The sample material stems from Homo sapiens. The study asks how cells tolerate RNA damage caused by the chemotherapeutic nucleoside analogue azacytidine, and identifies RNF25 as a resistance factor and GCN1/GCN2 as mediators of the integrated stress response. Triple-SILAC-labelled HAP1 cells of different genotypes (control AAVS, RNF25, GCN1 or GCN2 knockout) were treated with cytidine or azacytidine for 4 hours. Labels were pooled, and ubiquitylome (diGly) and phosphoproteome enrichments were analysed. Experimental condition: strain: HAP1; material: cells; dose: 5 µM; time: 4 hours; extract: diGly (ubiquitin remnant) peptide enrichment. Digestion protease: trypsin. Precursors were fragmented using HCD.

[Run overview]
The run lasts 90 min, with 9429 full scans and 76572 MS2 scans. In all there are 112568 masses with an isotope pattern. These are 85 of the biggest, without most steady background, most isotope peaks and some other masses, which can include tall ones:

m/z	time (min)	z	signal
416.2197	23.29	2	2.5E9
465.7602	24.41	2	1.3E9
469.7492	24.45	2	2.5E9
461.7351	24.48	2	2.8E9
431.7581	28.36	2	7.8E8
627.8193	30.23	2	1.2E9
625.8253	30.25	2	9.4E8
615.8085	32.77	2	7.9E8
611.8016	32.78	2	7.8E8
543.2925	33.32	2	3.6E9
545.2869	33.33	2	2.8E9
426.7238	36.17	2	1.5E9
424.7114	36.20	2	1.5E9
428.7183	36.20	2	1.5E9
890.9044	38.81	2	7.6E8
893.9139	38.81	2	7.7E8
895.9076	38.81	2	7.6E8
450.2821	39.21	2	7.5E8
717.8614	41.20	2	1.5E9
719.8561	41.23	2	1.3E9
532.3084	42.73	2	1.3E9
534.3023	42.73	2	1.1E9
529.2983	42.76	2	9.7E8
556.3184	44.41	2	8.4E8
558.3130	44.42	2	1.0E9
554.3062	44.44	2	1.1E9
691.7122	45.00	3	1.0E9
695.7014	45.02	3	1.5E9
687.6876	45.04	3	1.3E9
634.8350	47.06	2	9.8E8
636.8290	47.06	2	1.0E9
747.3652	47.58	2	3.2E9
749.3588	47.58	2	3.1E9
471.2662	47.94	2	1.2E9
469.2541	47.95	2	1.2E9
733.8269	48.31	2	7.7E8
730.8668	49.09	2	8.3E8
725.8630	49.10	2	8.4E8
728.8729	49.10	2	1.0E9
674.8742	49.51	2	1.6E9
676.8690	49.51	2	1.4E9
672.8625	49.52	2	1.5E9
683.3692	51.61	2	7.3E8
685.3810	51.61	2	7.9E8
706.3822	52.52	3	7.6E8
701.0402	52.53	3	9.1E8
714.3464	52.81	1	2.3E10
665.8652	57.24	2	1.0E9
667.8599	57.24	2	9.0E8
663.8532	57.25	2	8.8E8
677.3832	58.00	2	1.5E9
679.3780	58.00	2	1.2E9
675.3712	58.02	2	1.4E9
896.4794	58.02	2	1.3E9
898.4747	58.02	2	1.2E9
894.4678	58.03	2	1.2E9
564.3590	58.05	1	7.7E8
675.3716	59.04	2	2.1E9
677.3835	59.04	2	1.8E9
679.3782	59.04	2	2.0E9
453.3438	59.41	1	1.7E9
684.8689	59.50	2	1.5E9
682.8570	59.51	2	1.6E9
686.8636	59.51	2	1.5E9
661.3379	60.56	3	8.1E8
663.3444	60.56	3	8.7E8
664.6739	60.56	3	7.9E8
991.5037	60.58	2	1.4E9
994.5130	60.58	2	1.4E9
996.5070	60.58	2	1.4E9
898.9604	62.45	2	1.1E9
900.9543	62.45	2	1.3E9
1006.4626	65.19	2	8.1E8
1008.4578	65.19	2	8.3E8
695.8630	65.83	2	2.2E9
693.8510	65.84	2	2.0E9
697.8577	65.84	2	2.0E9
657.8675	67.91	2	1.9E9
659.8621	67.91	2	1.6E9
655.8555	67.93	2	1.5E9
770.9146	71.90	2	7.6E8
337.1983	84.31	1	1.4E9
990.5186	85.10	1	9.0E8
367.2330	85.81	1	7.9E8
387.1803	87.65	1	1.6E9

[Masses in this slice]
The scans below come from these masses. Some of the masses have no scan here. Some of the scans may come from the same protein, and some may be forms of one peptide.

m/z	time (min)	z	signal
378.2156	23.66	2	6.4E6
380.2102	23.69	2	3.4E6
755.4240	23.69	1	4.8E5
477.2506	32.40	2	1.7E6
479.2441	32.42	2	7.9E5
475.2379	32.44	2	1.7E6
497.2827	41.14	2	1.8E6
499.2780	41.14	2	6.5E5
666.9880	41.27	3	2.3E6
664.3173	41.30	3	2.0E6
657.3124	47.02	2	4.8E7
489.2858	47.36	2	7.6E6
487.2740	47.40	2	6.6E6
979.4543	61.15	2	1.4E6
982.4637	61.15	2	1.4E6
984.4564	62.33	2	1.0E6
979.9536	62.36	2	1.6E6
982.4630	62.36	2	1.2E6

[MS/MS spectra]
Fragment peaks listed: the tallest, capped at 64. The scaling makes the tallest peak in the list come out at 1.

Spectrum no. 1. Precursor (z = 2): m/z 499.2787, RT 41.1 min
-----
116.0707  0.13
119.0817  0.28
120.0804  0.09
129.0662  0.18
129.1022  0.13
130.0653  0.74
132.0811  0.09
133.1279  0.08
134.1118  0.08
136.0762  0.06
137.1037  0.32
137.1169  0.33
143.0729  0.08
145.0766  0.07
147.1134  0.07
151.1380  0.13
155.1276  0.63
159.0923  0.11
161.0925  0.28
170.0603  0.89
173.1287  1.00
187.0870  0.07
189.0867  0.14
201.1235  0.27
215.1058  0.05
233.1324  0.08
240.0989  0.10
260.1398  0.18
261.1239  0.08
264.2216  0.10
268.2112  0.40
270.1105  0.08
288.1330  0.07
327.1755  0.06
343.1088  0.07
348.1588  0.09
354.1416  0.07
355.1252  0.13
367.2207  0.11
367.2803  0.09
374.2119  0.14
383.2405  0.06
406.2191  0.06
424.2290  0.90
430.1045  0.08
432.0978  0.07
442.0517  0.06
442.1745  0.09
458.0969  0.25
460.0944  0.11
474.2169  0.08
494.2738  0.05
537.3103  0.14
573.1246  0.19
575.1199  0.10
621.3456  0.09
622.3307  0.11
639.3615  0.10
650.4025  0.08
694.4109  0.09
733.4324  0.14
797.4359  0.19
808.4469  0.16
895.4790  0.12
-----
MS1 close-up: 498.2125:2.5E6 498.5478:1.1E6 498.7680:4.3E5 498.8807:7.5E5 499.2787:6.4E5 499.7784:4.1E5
Peak identities: 155.1276 = y1 +K(+8.01), 327.1755 = y3 +GD, 424.2290 = y4 +P, 537.3103 = y5 +I, 650.4025 = y6 +L, 797.4359 = y7 +M(+15.99), 201.1235 = b2 +TV, 348.1588 = b3 +M(+15.99), 137.1169 = y1-H2O, 406.2191 = y4-H2O, 733.4324 = y7-CH4SO, 173.1287 = a2, 270.1105 = int. PGD, 374.2119 = int. M(+15.99)LI
Peptide: TVM(+15.99)LIPGDK(+8.01) (confidence 99%)

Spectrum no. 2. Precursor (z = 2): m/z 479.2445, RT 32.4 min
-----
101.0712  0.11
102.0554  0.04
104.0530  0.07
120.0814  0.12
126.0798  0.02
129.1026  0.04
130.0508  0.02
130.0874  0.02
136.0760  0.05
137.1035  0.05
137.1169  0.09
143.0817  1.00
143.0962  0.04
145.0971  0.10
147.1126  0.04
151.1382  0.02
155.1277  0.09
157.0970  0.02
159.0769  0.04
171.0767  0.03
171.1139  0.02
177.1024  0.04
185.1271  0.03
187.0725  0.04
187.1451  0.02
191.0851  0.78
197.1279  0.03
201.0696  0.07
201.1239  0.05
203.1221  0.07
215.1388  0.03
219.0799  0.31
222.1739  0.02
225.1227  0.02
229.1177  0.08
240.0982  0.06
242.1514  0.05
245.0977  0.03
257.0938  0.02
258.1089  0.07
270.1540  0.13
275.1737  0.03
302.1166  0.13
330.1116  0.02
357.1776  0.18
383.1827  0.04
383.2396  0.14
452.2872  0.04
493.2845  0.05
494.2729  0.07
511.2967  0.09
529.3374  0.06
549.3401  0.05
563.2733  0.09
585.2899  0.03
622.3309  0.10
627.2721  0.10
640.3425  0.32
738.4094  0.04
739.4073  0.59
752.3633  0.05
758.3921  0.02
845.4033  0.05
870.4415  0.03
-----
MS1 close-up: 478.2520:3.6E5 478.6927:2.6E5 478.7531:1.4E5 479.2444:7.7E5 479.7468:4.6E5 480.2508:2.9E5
Peak identities: 155.1277 = y1 +K(+8.01), 270.1540 = y2 +D, 383.2396 = y3 +L, 511.2967 = y4 +Q, 640.3425 = y5 +E, 739.4073 = y6 +V, 870.4415 = y7 +M, 219.0799 = b2 +SM, 137.1169 = y1-H2O, 493.2845 = y4-H2O, 494.2729 = y4-NH3, 622.3309 = y5-H2O, 201.0696 = b2-H2O, 191.0851 = a2, 201.1239 = int. VE-CO, 229.1177 = int. VE, 240.0982 = int. EQ-H2O, 242.1514 = int. QL, 258.1089 = int. EQ, 357.1776 = int. VEQ, 101.0712 = imm. Q, 102.0554 = imm. E, 104.0530 = imm. M
Peptide: SMVEQLDK(+8.01) (confidence 99%)

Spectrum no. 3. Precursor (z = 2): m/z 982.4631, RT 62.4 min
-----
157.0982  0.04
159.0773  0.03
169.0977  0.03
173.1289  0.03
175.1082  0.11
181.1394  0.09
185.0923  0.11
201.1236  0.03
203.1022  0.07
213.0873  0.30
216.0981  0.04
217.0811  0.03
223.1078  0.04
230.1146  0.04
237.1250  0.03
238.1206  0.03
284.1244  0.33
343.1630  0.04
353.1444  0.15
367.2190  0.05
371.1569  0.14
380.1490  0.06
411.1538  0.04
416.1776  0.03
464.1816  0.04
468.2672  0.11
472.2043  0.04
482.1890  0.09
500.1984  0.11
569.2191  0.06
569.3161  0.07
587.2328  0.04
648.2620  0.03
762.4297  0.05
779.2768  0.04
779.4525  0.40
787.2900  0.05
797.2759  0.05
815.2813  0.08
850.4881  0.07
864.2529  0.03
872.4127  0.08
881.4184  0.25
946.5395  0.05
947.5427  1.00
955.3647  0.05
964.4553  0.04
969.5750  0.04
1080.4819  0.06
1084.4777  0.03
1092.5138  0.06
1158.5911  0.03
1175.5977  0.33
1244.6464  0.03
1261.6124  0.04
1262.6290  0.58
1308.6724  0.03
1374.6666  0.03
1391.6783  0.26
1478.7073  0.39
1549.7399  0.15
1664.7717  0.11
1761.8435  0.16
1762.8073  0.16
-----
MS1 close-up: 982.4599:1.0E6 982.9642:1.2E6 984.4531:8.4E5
Peak identities: 181.1394 = y1 +R[+6.0201], 367.2190 = y2 +W, 468.2672 = y3 +T, 569.3161 = y4 +T, 779.4525 = y6 +PL, 850.4881 = y7 +A, 947.5427 = y8 +P, 1175.5977 = y9 +C[+125.0477], 1262.6290 = y10 +S, 1391.6783 = y11 +E, 1478.7073 = y12 +S, 1549.7399 = y13 +A, 1664.7717 = y14 +D, 1761.8435 = y15 +P, 881.4184 = y15^2, 203.1022 = b2 +TT, 762.4297 = y6-NH3, 872.4127 = y15-H2O^2, 185.0923 = b2-H2O, 175.1082 = a2, 159.0773 = int. AS, 169.0977 = int. PA, 213.0873 = int. PD, 217.0811 = int. SE, 284.1244 = int. PDA, 371.1569 = int. PDAS, 500.1984 = int. PDASE, 587.2328 = int. PDASES
Peptide: TTPDASESC[+125.0477]PAPLTTWR[+6.0201] (confidence 90%)

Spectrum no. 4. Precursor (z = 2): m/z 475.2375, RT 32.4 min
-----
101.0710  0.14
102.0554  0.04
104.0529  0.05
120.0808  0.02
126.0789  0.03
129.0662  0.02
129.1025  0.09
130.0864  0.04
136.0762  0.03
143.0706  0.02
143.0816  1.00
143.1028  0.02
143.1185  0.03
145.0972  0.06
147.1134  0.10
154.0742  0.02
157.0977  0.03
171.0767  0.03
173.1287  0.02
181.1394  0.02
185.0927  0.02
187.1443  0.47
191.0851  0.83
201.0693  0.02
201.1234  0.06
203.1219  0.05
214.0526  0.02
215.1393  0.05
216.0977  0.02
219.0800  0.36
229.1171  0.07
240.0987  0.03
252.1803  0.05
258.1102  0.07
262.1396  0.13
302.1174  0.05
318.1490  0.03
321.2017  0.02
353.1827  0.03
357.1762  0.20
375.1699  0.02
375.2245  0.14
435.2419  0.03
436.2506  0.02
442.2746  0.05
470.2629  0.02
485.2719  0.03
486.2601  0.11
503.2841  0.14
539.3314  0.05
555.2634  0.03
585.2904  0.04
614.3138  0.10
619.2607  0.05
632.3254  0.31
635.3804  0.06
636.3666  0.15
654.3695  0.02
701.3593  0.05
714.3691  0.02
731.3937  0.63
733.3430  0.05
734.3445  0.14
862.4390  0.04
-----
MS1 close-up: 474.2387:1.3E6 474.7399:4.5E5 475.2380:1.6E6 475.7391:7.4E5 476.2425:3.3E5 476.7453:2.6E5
Against scan 2, this peptide measures about 8.01 Da lighter. Recurring here: that scan's b2. Shifted by that mass: scan 2's y1 to 147.1134, y2 to 262.1396, y3 to 375.2245, y4 to 503.2841, y5 to 632.3254.
Peak identities: 147.1134 = y1 +K, 262.1396 = y2 +D, 375.2245 = y3 +L, 503.2841 = y4 +Q, 632.3254 = y5 +E, 731.3937 = y6 +V, 862.4390 = y7 +M, 219.0800 = b2 +SM, 318.1490 = b3 +V, 129.1025 = y1-H2O, 130.0864 = y1-NH3, 485.2719 = y4-H2O, 486.2601 = y4-NH3, 614.3138 = y5-H2O, 714.3691 = y6-NH3, 201.0693 = b2-H2O, 191.0851 = a2, 201.1234 = int. VE-CO, 229.1171 = int. VE, 240.0987 = int. EQ-H2O, 258.1102 = int. EQ, 357.1762 = int. VEQ, 470.2629 = int. VEQL, 101.0710 = imm. Q, 102.0554 = imm. E, 104.0529 = imm. M
Peptide: SMVEQLDK (confidence 99%)

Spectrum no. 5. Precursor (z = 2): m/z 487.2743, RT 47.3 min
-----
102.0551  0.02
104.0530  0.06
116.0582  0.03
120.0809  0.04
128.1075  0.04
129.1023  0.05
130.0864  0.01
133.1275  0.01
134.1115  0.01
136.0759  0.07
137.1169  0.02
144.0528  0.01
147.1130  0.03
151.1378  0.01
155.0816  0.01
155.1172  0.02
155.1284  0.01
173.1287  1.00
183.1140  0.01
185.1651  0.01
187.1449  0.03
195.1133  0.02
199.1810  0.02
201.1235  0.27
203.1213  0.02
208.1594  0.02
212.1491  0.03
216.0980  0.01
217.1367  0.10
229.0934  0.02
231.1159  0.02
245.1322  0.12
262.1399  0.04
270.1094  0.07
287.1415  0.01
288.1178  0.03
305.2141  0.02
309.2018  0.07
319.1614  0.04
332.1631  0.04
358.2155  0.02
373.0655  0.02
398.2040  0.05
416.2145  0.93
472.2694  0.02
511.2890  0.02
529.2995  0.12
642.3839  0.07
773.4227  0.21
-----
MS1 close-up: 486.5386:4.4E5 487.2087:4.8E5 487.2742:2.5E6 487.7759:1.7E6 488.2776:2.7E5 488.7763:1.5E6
Peak identities: 147.1130 = y1 +K, 262.1399 = y2 +D, 319.1614 = y3 +G, 416.2145 = y4 +P, 529.2995 = y5 +I, 642.3839 = y6 +L, 773.4227 = y7 +M, 201.1235 = b2 +TV, 332.1631 = b3 +M, 129.1023 = y1-H2O, 130.0864 = y1-NH3, 398.2040 = y4-H2O, 511.2890 = y5-H2O, 183.1140 = b2-H2O, 173.1287 = a2, 155.0816 = int. PG, 203.1213 = int. VM-CO, 217.1367 = int. ML-CO, 231.1159 = int. VM, 245.1322 = int. ML, 270.1094 = int. PGD, 358.2155 = int. MLI, 104.0530 = imm. M
Peptide: TVMLIPGDK (confidence 99%)

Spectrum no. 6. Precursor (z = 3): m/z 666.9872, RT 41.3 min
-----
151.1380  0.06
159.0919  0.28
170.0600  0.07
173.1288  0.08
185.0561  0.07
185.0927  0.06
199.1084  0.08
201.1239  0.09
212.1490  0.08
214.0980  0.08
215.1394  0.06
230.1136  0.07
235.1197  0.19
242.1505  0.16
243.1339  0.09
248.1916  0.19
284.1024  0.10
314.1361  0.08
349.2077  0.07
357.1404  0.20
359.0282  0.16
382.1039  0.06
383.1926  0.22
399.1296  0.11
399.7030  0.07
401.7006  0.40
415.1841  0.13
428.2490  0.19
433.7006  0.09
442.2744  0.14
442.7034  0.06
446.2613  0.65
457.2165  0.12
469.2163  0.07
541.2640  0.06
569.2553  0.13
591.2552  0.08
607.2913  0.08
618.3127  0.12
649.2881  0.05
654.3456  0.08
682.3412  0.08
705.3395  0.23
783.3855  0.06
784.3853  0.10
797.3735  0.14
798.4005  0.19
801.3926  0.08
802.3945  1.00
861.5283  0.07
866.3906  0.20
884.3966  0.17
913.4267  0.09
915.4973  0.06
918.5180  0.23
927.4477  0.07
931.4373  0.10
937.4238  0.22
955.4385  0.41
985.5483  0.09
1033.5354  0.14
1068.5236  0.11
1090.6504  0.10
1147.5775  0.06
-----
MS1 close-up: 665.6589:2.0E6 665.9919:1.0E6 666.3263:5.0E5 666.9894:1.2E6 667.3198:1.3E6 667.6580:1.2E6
Peak identities: 212.1490 = y2 +GK(+8.01), 349.2077 = y3 +H, 446.2613 = y4 +P, 618.3127 = y6 +GD, 705.3395 = y7 +S, 802.3945 = y8 +P, 401.7006 = y8^2, 931.4373 = y9 +E, 199.1084 = b2 +TP, 415.1841 = b4 +TD, 569.2553 = b6 +PG, 682.3412 = b7 +L, 797.3735 = b8 +D, 884.3966 = b9 +S, 955.4385 = b10 +A, 1068.5236 = b11 +L, 428.2490 = y4-H2O, 784.3853 = y8-H2O, 913.4267 = y9-H2O, 457.2165 = y9-H2O^2, 866.3906 = b9-H2O, 937.4238 = b10-H2O, 541.2640 = a6, 654.3456 = a7, 927.4477 = a10, 185.0927 = int. PS, 215.1394 = int. LE-CO, 235.1197 = int. PH, 243.1339 = int. LE, 314.1361 = int. PTD, 357.1404 = int. PSGD, 383.1926 = int. DPGL, 591.2552 = int. PSGDPH
Peptide: TPTDPGLDSALEPSGDPHGK(+8.01) (confidence 90%); else PTTDPGLDSALEPSGDPHGK(+8.01) (confidence 5%)
These differ by one swap of neighbours.

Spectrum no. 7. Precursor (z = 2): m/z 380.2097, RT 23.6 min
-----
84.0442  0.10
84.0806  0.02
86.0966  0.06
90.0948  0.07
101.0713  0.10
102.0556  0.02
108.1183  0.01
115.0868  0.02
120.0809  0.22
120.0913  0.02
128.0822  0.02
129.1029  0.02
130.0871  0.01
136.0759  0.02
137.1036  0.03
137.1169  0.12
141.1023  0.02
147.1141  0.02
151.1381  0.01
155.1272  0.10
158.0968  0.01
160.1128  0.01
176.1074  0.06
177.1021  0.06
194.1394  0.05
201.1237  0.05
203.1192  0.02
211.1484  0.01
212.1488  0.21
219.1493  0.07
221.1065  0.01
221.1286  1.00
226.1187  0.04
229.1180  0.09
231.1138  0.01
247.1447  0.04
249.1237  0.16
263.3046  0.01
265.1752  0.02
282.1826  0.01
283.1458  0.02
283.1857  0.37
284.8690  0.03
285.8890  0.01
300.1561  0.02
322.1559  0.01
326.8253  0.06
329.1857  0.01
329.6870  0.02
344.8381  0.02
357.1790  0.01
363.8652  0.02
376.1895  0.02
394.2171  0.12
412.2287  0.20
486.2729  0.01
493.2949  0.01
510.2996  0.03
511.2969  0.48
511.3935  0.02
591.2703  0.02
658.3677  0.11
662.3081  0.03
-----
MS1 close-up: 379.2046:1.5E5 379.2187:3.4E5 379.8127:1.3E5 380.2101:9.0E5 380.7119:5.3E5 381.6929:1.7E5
Peak identities: 155.1272 = y1 +K(+8.01), 212.1488 = y2 +G, 283.1857 = y3 +A, 412.2287 = y4 +E, 511.2969 = y5 +V, 658.3677 = y6 +F, 329.6870 = y6^2, 249.1237 = b2 +TF, 137.1169 = y1-H2O, 194.1394 = y2-H2O, 265.1752 = y3-H2O, 394.2171 = y4-H2O, 247.1447 = y5-H2O^2, 231.1138 = b2-H2O, 221.1286 = a2, 201.1237 = int. VE-CO, 229.1180 = int. VE, 300.1561 = int. VEA, 357.1790 = int. VEAG, 376.1895 = int. FVE, 84.0442 = imm. E-H2O, 102.0556 = imm. E, 120.0809 = imm. F
Peptide: TFVEAGK(+8.01) (confidence 99%)

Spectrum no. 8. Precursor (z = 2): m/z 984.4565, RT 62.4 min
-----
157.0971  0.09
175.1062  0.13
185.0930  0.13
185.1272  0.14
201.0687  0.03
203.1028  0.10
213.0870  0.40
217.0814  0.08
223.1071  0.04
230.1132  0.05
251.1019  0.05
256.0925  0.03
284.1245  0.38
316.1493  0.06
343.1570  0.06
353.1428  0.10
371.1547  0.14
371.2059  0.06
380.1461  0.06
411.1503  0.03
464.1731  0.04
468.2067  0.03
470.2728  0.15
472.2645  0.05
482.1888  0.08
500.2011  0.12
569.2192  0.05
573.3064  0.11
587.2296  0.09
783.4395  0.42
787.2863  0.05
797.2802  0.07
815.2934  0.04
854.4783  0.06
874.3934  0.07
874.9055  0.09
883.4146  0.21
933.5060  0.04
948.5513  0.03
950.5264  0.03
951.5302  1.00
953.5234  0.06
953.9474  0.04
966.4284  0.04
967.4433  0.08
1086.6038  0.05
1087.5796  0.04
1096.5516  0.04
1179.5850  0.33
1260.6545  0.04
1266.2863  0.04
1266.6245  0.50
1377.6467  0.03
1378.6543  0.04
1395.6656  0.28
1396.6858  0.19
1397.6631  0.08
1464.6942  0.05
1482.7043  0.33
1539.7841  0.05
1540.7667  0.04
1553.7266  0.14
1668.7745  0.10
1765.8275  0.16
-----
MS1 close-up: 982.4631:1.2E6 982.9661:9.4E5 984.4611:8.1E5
Relative to scan 3, the neutral mass is about 3.99 Da heavier. The peaks in common include scan 3's b2. Shifted by that mass: that scan's y1 to 185.1272, y2 to 371.2059, y4 to 573.3064, y6 to 783.4395, y7 to 854.4783.
Peak identities: 185.1272 = y1 +R[+10.0083], 371.2059 = y2 +W, 573.3064 = y4 +TT, 783.4395 = y6 +PL, 854.4783 = y7 +A, 951.5302 = y8 +P, 1179.5850 = y9 +C[+125.0477], 1266.6245 = y10 +S, 1395.6656 = y11 +E, 1482.7043 = y12 +S, 1553.7266 = y13 +A, 1668.7745 = y14 +D, 1765.8275 = y15 +P, 883.4146 = y15^2, 203.1028 = b2 +TT, 933.5060 = y8-H2O, 1377.6467 = y11-H2O, 1378.6543 = y11-NH3, 1464.6942 = y12-H2O, 874.3934 = y15-H2O^2, 874.9055 = y15-NH3^2, 185.0930 = b2-H2O, 468.2067 = b5-H2O, 175.1062 = a2, 213.0870 = int. PD, 217.0814 = int. SE, 284.1245 = int. PDA, 371.1547 = int. PDAS, 500.2011 = int. PDASE, 587.2296 = int. PDASES
Peptide: TTPDASESC[+125.0477]PAPLTTWR[+10.0083] (confidence 90%)

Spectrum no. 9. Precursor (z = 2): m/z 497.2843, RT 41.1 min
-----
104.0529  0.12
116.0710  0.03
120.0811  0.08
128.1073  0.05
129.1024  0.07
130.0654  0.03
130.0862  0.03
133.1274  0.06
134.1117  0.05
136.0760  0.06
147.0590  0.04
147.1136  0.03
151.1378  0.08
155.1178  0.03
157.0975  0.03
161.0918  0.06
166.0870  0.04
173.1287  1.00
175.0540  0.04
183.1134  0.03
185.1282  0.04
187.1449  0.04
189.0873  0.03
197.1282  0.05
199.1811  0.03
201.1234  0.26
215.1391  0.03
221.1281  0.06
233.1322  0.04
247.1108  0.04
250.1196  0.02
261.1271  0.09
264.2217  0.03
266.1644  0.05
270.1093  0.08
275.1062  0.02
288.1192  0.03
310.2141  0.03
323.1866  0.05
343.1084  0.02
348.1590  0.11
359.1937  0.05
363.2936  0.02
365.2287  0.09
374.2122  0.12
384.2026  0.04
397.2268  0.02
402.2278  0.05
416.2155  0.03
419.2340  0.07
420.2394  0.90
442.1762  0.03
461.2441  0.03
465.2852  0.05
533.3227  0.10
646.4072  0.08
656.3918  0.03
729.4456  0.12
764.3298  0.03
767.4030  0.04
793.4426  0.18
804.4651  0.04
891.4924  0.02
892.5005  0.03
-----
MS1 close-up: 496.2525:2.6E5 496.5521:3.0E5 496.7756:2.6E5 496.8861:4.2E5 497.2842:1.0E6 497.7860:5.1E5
Against scan 1, this peptide measures about 3.99 Da lighter. Shared peaks include scan 1's b2 and b3. Moved by the same mass: scan 1's y1 to 151.1378, y3 to 323.1866, y4 to 420.2394, y5 to 533.3227, y6 to 646.4072.
Peak identities: 151.1378 = y1 +K(+4.03), 266.1644 = y2 +D, 323.1866 = y3 +G, 420.2394 = y4 +P, 533.3227 = y5 +I, 646.4072 = y6 +L, 793.4426 = y7 +M(+15.99), 397.2268 = y7^2, 201.1234 = b2 +TV, 348.1590 = b3 +M(+15.99), 461.2441 = b4 +L, 133.1274 = y1-H2O, 134.1117 = y1-NH3, 402.2278 = y4-H2O, 729.4456 = y7-CH4SO, 365.2287 = y7-CH4SO^2, 183.1134 = b2-H2O, 173.1287 = a2, 465.2852 = prec-CH4SO^2, 233.1322 = int. M(+15.99)L-CO, 247.1108 = int. VM(+15.99), 261.1271 = int. M(+15.99)L, 270.1093 = int. PGD, 374.2122 = int. M(+15.99)LI, 104.0529 = imm. M
Peptide: TVM(+15.99)LIPGDK(+4.03) (confidence 99%)

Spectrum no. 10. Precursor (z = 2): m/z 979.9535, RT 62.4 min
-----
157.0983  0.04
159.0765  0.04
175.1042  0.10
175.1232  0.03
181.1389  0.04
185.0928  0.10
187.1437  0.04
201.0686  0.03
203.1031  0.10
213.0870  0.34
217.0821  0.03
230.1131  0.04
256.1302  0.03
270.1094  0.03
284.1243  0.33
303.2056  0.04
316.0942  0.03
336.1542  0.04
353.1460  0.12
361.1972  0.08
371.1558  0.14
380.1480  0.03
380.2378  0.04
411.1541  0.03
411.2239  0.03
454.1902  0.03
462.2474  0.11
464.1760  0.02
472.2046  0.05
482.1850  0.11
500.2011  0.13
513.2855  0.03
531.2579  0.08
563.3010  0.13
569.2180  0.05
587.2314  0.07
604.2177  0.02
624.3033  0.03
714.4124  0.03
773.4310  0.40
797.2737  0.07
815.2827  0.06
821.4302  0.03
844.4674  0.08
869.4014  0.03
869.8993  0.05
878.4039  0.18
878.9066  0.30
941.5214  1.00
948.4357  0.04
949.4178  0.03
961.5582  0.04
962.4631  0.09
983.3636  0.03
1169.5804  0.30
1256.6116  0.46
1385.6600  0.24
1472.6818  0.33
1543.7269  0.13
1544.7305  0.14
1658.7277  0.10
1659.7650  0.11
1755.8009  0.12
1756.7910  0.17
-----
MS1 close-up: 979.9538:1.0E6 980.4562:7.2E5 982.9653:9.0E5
Peak identities: 361.1972 = y2 +WR, 462.2474 = y3 +T, 563.3010 = y4 +T, 773.4310 = y6 +PL, 844.4674 = y7 +A, 941.5214 = y8 +P, 1169.5804 = y9 +C[+125.0477], 1256.6116 = y10 +S, 1385.6600 = y11 +E, 1472.6818 = y12 +S, 1543.7269 = y13 +A, 1755.8009 = y15 +PD, 878.4039 = y15^2, 203.1031 = b2 +TT, 869.4014 = y15-H2O^2, 869.8993 = y15-NH3^2, 185.0928 = b2-H2O, 159.0765 = int. AS, 213.0870 = int. PD, 217.0821 = int. SE, 284.1243 = int. PDA, 316.0942 = int. SC[+125.0477], 371.1558 = int. PDAS, 500.2011 = int. PDASE, 587.2314 = int. PDASES, 878.9066 = y15^2 isotope, 1544.7305 = y13 isotope, 1756.7910 = y15 isotope
Peptide: TTPDASESC[+125.0477]PAPLTTWR isolated at M+1 (confidence 90%)

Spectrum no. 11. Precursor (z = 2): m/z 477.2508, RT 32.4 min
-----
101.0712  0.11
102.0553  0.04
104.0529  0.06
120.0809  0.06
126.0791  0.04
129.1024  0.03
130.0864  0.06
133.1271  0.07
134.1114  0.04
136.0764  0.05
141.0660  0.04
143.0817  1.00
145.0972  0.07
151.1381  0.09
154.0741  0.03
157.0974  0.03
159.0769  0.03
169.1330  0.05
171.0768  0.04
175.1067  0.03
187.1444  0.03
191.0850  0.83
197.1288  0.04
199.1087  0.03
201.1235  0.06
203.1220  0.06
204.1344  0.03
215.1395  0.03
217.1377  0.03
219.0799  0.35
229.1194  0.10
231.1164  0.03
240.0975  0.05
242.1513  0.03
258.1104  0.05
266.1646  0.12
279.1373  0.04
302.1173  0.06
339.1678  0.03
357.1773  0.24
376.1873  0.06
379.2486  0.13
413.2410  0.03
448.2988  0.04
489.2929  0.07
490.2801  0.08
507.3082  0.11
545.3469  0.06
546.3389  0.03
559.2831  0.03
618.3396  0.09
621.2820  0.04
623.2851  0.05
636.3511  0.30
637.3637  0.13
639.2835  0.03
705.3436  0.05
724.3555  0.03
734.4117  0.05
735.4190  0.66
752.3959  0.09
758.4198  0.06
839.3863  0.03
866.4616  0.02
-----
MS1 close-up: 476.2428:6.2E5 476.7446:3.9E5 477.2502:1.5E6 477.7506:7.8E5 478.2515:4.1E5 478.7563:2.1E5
Relative to scan 4, this peptide measures about 4.03 Da heavier. The peaks in common include scan 4's b2. Shifted by that mass: scan 4's y1 to 151.1381, y2 to 266.1646, y3 to 379.2486, y4 to 507.3082, y5 to 636.3511.
Peak identities: 151.1381 = y1 +K(+4.03), 266.1646 = y2 +D, 379.2486 = y3 +L, 507.3082 = y4 +Q, 636.3511 = y5 +E, 735.4190 = y6 +V, 866.4616 = y7 +M, 219.0799 = b2 +SM, 133.1271 = y1-H2O, 134.1114 = y1-NH3, 489.2929 = y4-H2O, 490.2801 = y4-NH3, 618.3396 = y5-H2O, 191.0850 = a2, 201.1235 = int. VE-CO, 203.1220 = int. MV-CO, 229.1194 = int. VE, 231.1164 = int. MV, 240.0975 = int. EQ-H2O, 242.1513 = int. QL, 258.1104 = int. EQ, 339.1678 = int. VEQ-H2O, 357.1773 = int. VEQ, 101.0712 = imm. Q, 102.0553 = imm. E, 104.0529 = imm. M
Peptide: SMVEQLDK(+4.03) (confidence 99%)

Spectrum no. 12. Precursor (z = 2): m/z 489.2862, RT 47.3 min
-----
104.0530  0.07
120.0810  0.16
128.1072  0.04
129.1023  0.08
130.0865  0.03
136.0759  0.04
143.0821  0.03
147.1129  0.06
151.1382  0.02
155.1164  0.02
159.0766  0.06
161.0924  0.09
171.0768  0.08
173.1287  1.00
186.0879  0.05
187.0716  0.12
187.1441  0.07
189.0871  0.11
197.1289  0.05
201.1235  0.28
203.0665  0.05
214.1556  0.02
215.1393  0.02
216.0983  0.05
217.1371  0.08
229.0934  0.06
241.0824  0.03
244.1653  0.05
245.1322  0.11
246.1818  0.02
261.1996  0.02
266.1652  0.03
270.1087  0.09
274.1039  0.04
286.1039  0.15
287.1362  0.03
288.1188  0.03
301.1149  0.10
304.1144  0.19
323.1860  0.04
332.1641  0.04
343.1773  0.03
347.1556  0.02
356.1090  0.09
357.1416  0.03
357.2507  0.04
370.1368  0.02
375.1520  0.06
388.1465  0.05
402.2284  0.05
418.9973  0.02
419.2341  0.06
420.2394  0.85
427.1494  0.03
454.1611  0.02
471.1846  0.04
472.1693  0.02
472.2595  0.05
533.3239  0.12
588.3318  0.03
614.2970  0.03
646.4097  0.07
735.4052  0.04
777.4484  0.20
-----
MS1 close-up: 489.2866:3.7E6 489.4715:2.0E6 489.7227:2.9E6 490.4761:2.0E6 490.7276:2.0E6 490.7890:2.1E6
Compared with scan 5, the neutral mass is about 4.02 Da heavier. Recurring here: scan 5's b2 and b3. Shifted by that mass: that scan's y1 to 151.1382, y2 to 266.1652, y3 to 323.1860, y4 to 420.2394, y5 to 533.3239.
Peak identities: 151.1382 = y1 +K(+4.03), 266.1652 = y2 +D, 323.1860 = y3 +G, 420.2394 = y4 +P, 533.3239 = y5 +I, 646.4097 = y6 +L, 777.4484 = y7 +M, 201.1235 = b2 +TV, 332.1641 = b3 +M, 402.2284 = y4-H2O, 173.1287 = a2, 217.1371 = int. ML-CO, 245.1322 = int. ML, 270.1087 = int. PGD, 104.0530 = imm. M
Peptide: TVMLIPGDK(+4.03) (confidence 99%)

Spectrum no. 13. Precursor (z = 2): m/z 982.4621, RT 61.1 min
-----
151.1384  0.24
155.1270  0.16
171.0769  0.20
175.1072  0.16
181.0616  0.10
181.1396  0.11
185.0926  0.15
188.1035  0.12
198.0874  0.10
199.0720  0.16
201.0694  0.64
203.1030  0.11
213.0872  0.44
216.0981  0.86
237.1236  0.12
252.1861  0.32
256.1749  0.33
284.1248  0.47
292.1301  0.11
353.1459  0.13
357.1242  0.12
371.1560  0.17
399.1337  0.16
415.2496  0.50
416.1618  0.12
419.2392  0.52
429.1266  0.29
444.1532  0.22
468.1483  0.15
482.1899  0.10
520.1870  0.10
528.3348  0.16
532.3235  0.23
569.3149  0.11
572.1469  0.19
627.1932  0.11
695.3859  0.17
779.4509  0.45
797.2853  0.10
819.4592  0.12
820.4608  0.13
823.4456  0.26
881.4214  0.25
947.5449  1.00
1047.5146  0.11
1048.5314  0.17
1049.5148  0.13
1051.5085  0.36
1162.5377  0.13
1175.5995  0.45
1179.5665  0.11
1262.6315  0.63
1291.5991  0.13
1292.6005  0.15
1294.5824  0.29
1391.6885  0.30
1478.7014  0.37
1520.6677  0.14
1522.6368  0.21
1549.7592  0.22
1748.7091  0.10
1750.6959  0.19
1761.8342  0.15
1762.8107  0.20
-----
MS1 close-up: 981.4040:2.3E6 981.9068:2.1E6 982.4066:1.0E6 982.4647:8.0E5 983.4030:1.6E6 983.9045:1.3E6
The same precursor as scan 3. The peaks in common include that scan's y8, y9, y10, y11, y12, y13, y15 and y15^2.
Peak identities: 181.1396 = y1 +R[+6.0201], 569.3149 = y4 +TTW, 779.4509 = y6 +PL, 947.5449 = y8 +PA, 1175.5995 = y9 +C[+125.0477], 1262.6315 = y10 +S, 1391.6885 = y11 +E, 1478.7014 = y12 +S, 1549.7592 = y13 +A, 1761.8342 = y15 +PD, 881.4214 = y15^2, 203.1030 = b2 +TT, 185.0926 = b2-H2O, 175.1072 = a2, 284.1248 = int. PDA, 371.1560 = int. PDAS
Peptide: TTPDASESC[+125.0477]PAPLTTWR[+6.0201] (confidence 90%)

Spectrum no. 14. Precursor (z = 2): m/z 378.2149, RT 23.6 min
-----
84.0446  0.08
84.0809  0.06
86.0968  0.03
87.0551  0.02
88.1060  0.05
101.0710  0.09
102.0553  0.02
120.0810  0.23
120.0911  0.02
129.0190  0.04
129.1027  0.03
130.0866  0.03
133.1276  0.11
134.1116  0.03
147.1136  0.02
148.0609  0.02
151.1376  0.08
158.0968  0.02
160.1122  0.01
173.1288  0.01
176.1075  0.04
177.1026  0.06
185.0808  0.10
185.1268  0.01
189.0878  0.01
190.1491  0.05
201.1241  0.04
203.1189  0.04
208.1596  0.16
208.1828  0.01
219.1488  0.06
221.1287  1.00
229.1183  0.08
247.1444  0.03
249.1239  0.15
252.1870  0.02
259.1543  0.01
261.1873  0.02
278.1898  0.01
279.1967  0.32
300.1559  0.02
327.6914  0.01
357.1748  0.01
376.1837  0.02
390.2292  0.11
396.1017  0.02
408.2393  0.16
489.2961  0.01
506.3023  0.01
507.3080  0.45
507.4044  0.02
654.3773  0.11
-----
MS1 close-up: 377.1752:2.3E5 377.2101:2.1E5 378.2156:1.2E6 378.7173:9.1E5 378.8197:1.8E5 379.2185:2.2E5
Relative to scan 7, this peptide measures about 3.99 Da lighter. Shared peaks include that scan's b2. Shifted by that mass: scan 7's y1 to 151.1376, y2 to 208.1596, y3 to 279.1967, y4 to 408.2393, y5 to 507.3080.
Peak identities: 151.1376 = y1 +K(+4.03), 208.1596 = y2 +G, 279.1967 = y3 +A, 408.2393 = y4 +E, 507.3080 = y5 +V, 654.3773 = y6 +F, 327.6914 = y6^2, 249.1239 = b2 +TF, 133.1276 = y1-H2O, 134.1116 = y1-NH3, 190.1491 = y2-H2O, 261.1873 = y3-H2O, 390.2292 = y4-H2O, 489.2961 = y5-H2O, 221.1287 = a2, 201.1241 = int. VE-CO, 219.1488 = int. FV-CO, 229.1183 = int. VE, 247.1444 = int. FV, 300.1559 = int. VEA, 357.1748 = int. VEAG, 84.0446 = imm. E-H2O, 102.0553 = imm. E, 120.0810 = imm. F
Peptide: TFVEAGK(+4.03) (confidence 99%)

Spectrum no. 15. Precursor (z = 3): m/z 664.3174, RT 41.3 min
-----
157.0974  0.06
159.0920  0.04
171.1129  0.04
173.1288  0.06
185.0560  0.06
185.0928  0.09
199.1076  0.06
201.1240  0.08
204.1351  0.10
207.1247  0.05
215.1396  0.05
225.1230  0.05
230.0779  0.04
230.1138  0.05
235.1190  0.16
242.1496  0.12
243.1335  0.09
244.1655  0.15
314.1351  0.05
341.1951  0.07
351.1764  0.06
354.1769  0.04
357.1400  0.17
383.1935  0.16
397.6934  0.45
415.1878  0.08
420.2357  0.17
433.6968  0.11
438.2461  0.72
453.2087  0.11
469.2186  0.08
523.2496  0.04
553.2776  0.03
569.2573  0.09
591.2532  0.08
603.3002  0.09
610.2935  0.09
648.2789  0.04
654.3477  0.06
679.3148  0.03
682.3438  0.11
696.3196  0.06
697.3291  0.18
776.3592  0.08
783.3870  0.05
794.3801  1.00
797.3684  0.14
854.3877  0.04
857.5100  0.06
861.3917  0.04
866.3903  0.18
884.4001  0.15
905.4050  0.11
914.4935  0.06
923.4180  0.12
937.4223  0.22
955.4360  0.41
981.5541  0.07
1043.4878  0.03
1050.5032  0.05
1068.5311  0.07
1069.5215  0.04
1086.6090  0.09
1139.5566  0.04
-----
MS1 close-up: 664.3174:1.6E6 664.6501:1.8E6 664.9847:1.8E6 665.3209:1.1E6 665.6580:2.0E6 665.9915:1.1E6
Compared with scan 6, this peptide measures about 8.01 Da lighter. The peaks in common include that scan's b2, b4, b6, b7, b8, b9, b10 and b11. Shifted by that mass: scan 6's y2 to 204.1351, y3 to 341.1951, y4 to 438.2461, y6 to 610.2935, y7 to 697.3291.
Peak identities: 204.1351 = y2 +GK, 341.1951 = y3 +H, 438.2461 = y4 +P, 553.2776 = y5 +D, 610.2935 = y6 +G, 697.3291 = y7 +S, 794.3801 = y8 +P, 397.6934 = y8^2, 923.4180 = y9 +E, 199.1076 = b2 +TP, 415.1878 = b4 +TD, 569.2573 = b6 +PG, 682.3438 = b7 +L, 797.3684 = b8 +D, 884.4001 = b9 +S, 955.4360 = b10 +A, 1068.5311 = b11 +L, 420.2357 = y4-H2O, 679.3148 = y7-H2O, 776.3592 = y8-H2O, 905.4050 = y9-H2O, 453.2087 = y9-H2O^2, 866.3903 = b9-H2O, 937.4223 = b10-H2O, 1050.5032 = b11-H2O, 171.1129 = a2, 654.3477 = a7, 157.0974 = int. PS-CO, 185.0928 = int. PS, 207.1247 = int. PH-CO, 215.1396 = int. LE-CO, 225.1230 = int. LE-H2O, 235.1190 = int. PH, 243.1335 = int. LE, 314.1351 = int. PTD, 357.1400 = int. PSGD, 383.1935 = int. DPGL, 591.2532 = int. PSGDPH
Peptide: TPTDPGLDSALEPSGDPHGK (confidence 98%)

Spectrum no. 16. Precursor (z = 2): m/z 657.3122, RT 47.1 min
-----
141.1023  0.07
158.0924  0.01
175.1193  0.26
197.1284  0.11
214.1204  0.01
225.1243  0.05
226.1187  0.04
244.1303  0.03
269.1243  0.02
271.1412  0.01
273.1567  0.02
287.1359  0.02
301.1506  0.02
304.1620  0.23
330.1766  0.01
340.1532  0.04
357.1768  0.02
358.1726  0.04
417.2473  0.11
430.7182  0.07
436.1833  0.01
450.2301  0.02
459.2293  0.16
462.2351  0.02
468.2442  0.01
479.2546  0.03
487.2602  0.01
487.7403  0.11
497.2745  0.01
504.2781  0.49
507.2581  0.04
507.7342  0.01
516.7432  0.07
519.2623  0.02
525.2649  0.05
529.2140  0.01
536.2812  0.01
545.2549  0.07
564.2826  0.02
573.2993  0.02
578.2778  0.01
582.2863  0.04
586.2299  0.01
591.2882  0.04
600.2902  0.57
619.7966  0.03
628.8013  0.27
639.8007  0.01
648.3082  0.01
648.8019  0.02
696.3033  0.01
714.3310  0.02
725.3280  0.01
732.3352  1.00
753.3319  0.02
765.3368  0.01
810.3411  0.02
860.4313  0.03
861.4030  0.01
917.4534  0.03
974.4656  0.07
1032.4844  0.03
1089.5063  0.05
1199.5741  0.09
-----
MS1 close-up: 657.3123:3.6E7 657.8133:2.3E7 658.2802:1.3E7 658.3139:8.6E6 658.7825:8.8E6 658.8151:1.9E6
Peak identities: 175.1193 = y1 +R, 304.1620 = y2 +E, 417.2473 = y3 +I, 504.2781 = y4 +S, 732.3352 = y5 +C[+125.0477], 974.4656 = y6 +K[+114.0429], 487.7403 = y6^2, 1089.5063 = y7 +D, 545.2549 = y7^2, 225.1243 = b2 +[-17.0265]-QL, 340.1532 = b3 +D, 582.2863 = b4 +K[+114.0429], 810.3411 = b5 +C[+125.0477], 158.0924 = y1-NH3, 287.1359 = y2-NH3, 487.2602 = y4-NH3, 244.1303 = y4-NH3^2, 714.3310 = y5-H2O, 564.2826 = b4-H2O, 197.1284 = a2, 648.3082 = prec-H2O^2, 648.8019 = prec-NH3^2, 330.1766 = int. DK[+114.0429]-CO, 358.1726 = int. DK[+114.0429], 586.2299 = int. DK[+114.0429]C[+125.0477]
Peptide: [-17.0265]-QLDK[+114.0429]C[+125.0477]SIER (confidence 90%)

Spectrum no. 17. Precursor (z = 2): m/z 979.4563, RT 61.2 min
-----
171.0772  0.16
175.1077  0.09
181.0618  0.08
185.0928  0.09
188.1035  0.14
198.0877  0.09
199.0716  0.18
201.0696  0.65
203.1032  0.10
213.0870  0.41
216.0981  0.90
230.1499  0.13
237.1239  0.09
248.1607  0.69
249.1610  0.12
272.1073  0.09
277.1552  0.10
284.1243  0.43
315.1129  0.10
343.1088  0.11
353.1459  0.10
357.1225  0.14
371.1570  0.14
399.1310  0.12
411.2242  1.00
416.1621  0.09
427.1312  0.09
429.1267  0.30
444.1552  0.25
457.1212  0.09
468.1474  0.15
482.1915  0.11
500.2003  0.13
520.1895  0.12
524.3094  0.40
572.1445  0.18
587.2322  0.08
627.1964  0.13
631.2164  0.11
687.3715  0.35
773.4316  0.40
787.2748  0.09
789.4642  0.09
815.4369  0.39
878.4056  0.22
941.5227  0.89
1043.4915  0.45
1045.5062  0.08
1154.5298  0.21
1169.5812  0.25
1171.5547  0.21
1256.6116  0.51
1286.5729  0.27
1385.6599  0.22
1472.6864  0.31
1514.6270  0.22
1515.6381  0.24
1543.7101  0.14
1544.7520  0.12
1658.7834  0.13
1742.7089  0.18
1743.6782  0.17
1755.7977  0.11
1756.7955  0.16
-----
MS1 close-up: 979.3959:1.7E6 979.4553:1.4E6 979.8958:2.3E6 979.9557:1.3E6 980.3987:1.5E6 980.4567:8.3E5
Relative to scan 13, this peptide measures about 6.01 Da lighter. Shared peaks include that scan's b2. Shifted by that mass: scan 13's y6 to 773.4316, y8 to 941.5227, y9 to 1169.5812, y10 to 1256.6116, y11 to 1385.6599.
Peak identities: 773.4316 = y6, 941.5227 = y8 +PA, 1169.5812 = y9 +C[+125.0477], 1256.6116 = y10 +S, 1385.6599 = y11 +E, 1472.6864 = y12 +S, 1543.7101 = y13 +A, 1755.7977 = y15 +PD, 878.4056 = y15^2, 203.1032 = b2 +TT, 185.0928 = b2-H2O, 175.1077 = a2, 284.1243 = int. PDA, 371.1570 = int. PDAS, 500.2003 = int. PDASE, 587.2322 = int. PDASES, 1756.7955 = y15 isotope
Peptide: TTPDASESC[+125.0477]PAPLTTWR (confidence 90%)

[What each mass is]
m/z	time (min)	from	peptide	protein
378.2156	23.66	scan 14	TFVEAGK(+4.03)	BCCIP
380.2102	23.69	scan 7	TFVEAGK(+8.01)	BCCIP
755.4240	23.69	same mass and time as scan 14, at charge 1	TFVEAGK(+4.03)	BCCIP
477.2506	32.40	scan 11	SMVEQLDK(+4.03)	BCCIP
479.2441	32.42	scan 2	SMVEQLDK(+8.01)	BCCIP
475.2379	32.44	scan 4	SMVEQLDK	BCCIP
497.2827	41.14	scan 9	TVM(+15.99)LIPGDK(+4.03)	BCCIP
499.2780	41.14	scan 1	TVM(+15.99)LIPGDK(+8.01)	BCCIP
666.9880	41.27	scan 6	TPTDPGLDSALEPSGDPHGK(+8.01)	CAMSAP1
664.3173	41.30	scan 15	TPTDPGLDSALEPSGDPHGK	CAMSAP1
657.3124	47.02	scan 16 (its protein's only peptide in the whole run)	[-17.0265]-QLDK[+114.0429]C[+125.0477]SIER	MORC3 (rests on one peptide)
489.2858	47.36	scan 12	TVMLIPGDK(+4.03)	BCCIP
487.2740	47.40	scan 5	TVMLIPGDK	BCCIP
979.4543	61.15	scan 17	TTPDASESC[+125.0477]PAPLTTWR	CAMSAP1
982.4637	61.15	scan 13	TTPDASESC[+125.0477]PAPLTTWR[+6.0201]	CAMSAP1
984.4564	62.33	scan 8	TTPDASESC[+125.0477]PAPLTTWR[+10.0083]	CAMSAP1
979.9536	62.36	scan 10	TTPDASESC[+125.0477]PAPLTTWR isolated at M+1	CAMSAP1
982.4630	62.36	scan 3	TTPDASESC[+125.0477]PAPLTTWR[+6.0201]	CAMSAP1

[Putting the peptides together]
- Scans 1, 2, 4, 5, 7, 9, 11, 12 and 14: 3 peptides of BRCA2 and CDKN1A-interacting protein (BCCIP, Q9P287). These scans cover residues 160-167, 225-231 and 292-300 of its 314 residues.
- Scans 3, 6, 8, 10, 13, 15 and 17: 2 peptides of Calmodulin-regulated spectrin-associated protein 1 (CAMSAP1, Q5T5Y3). These scans cover residues 840-856 and 1144-1163 of its 1602 residues.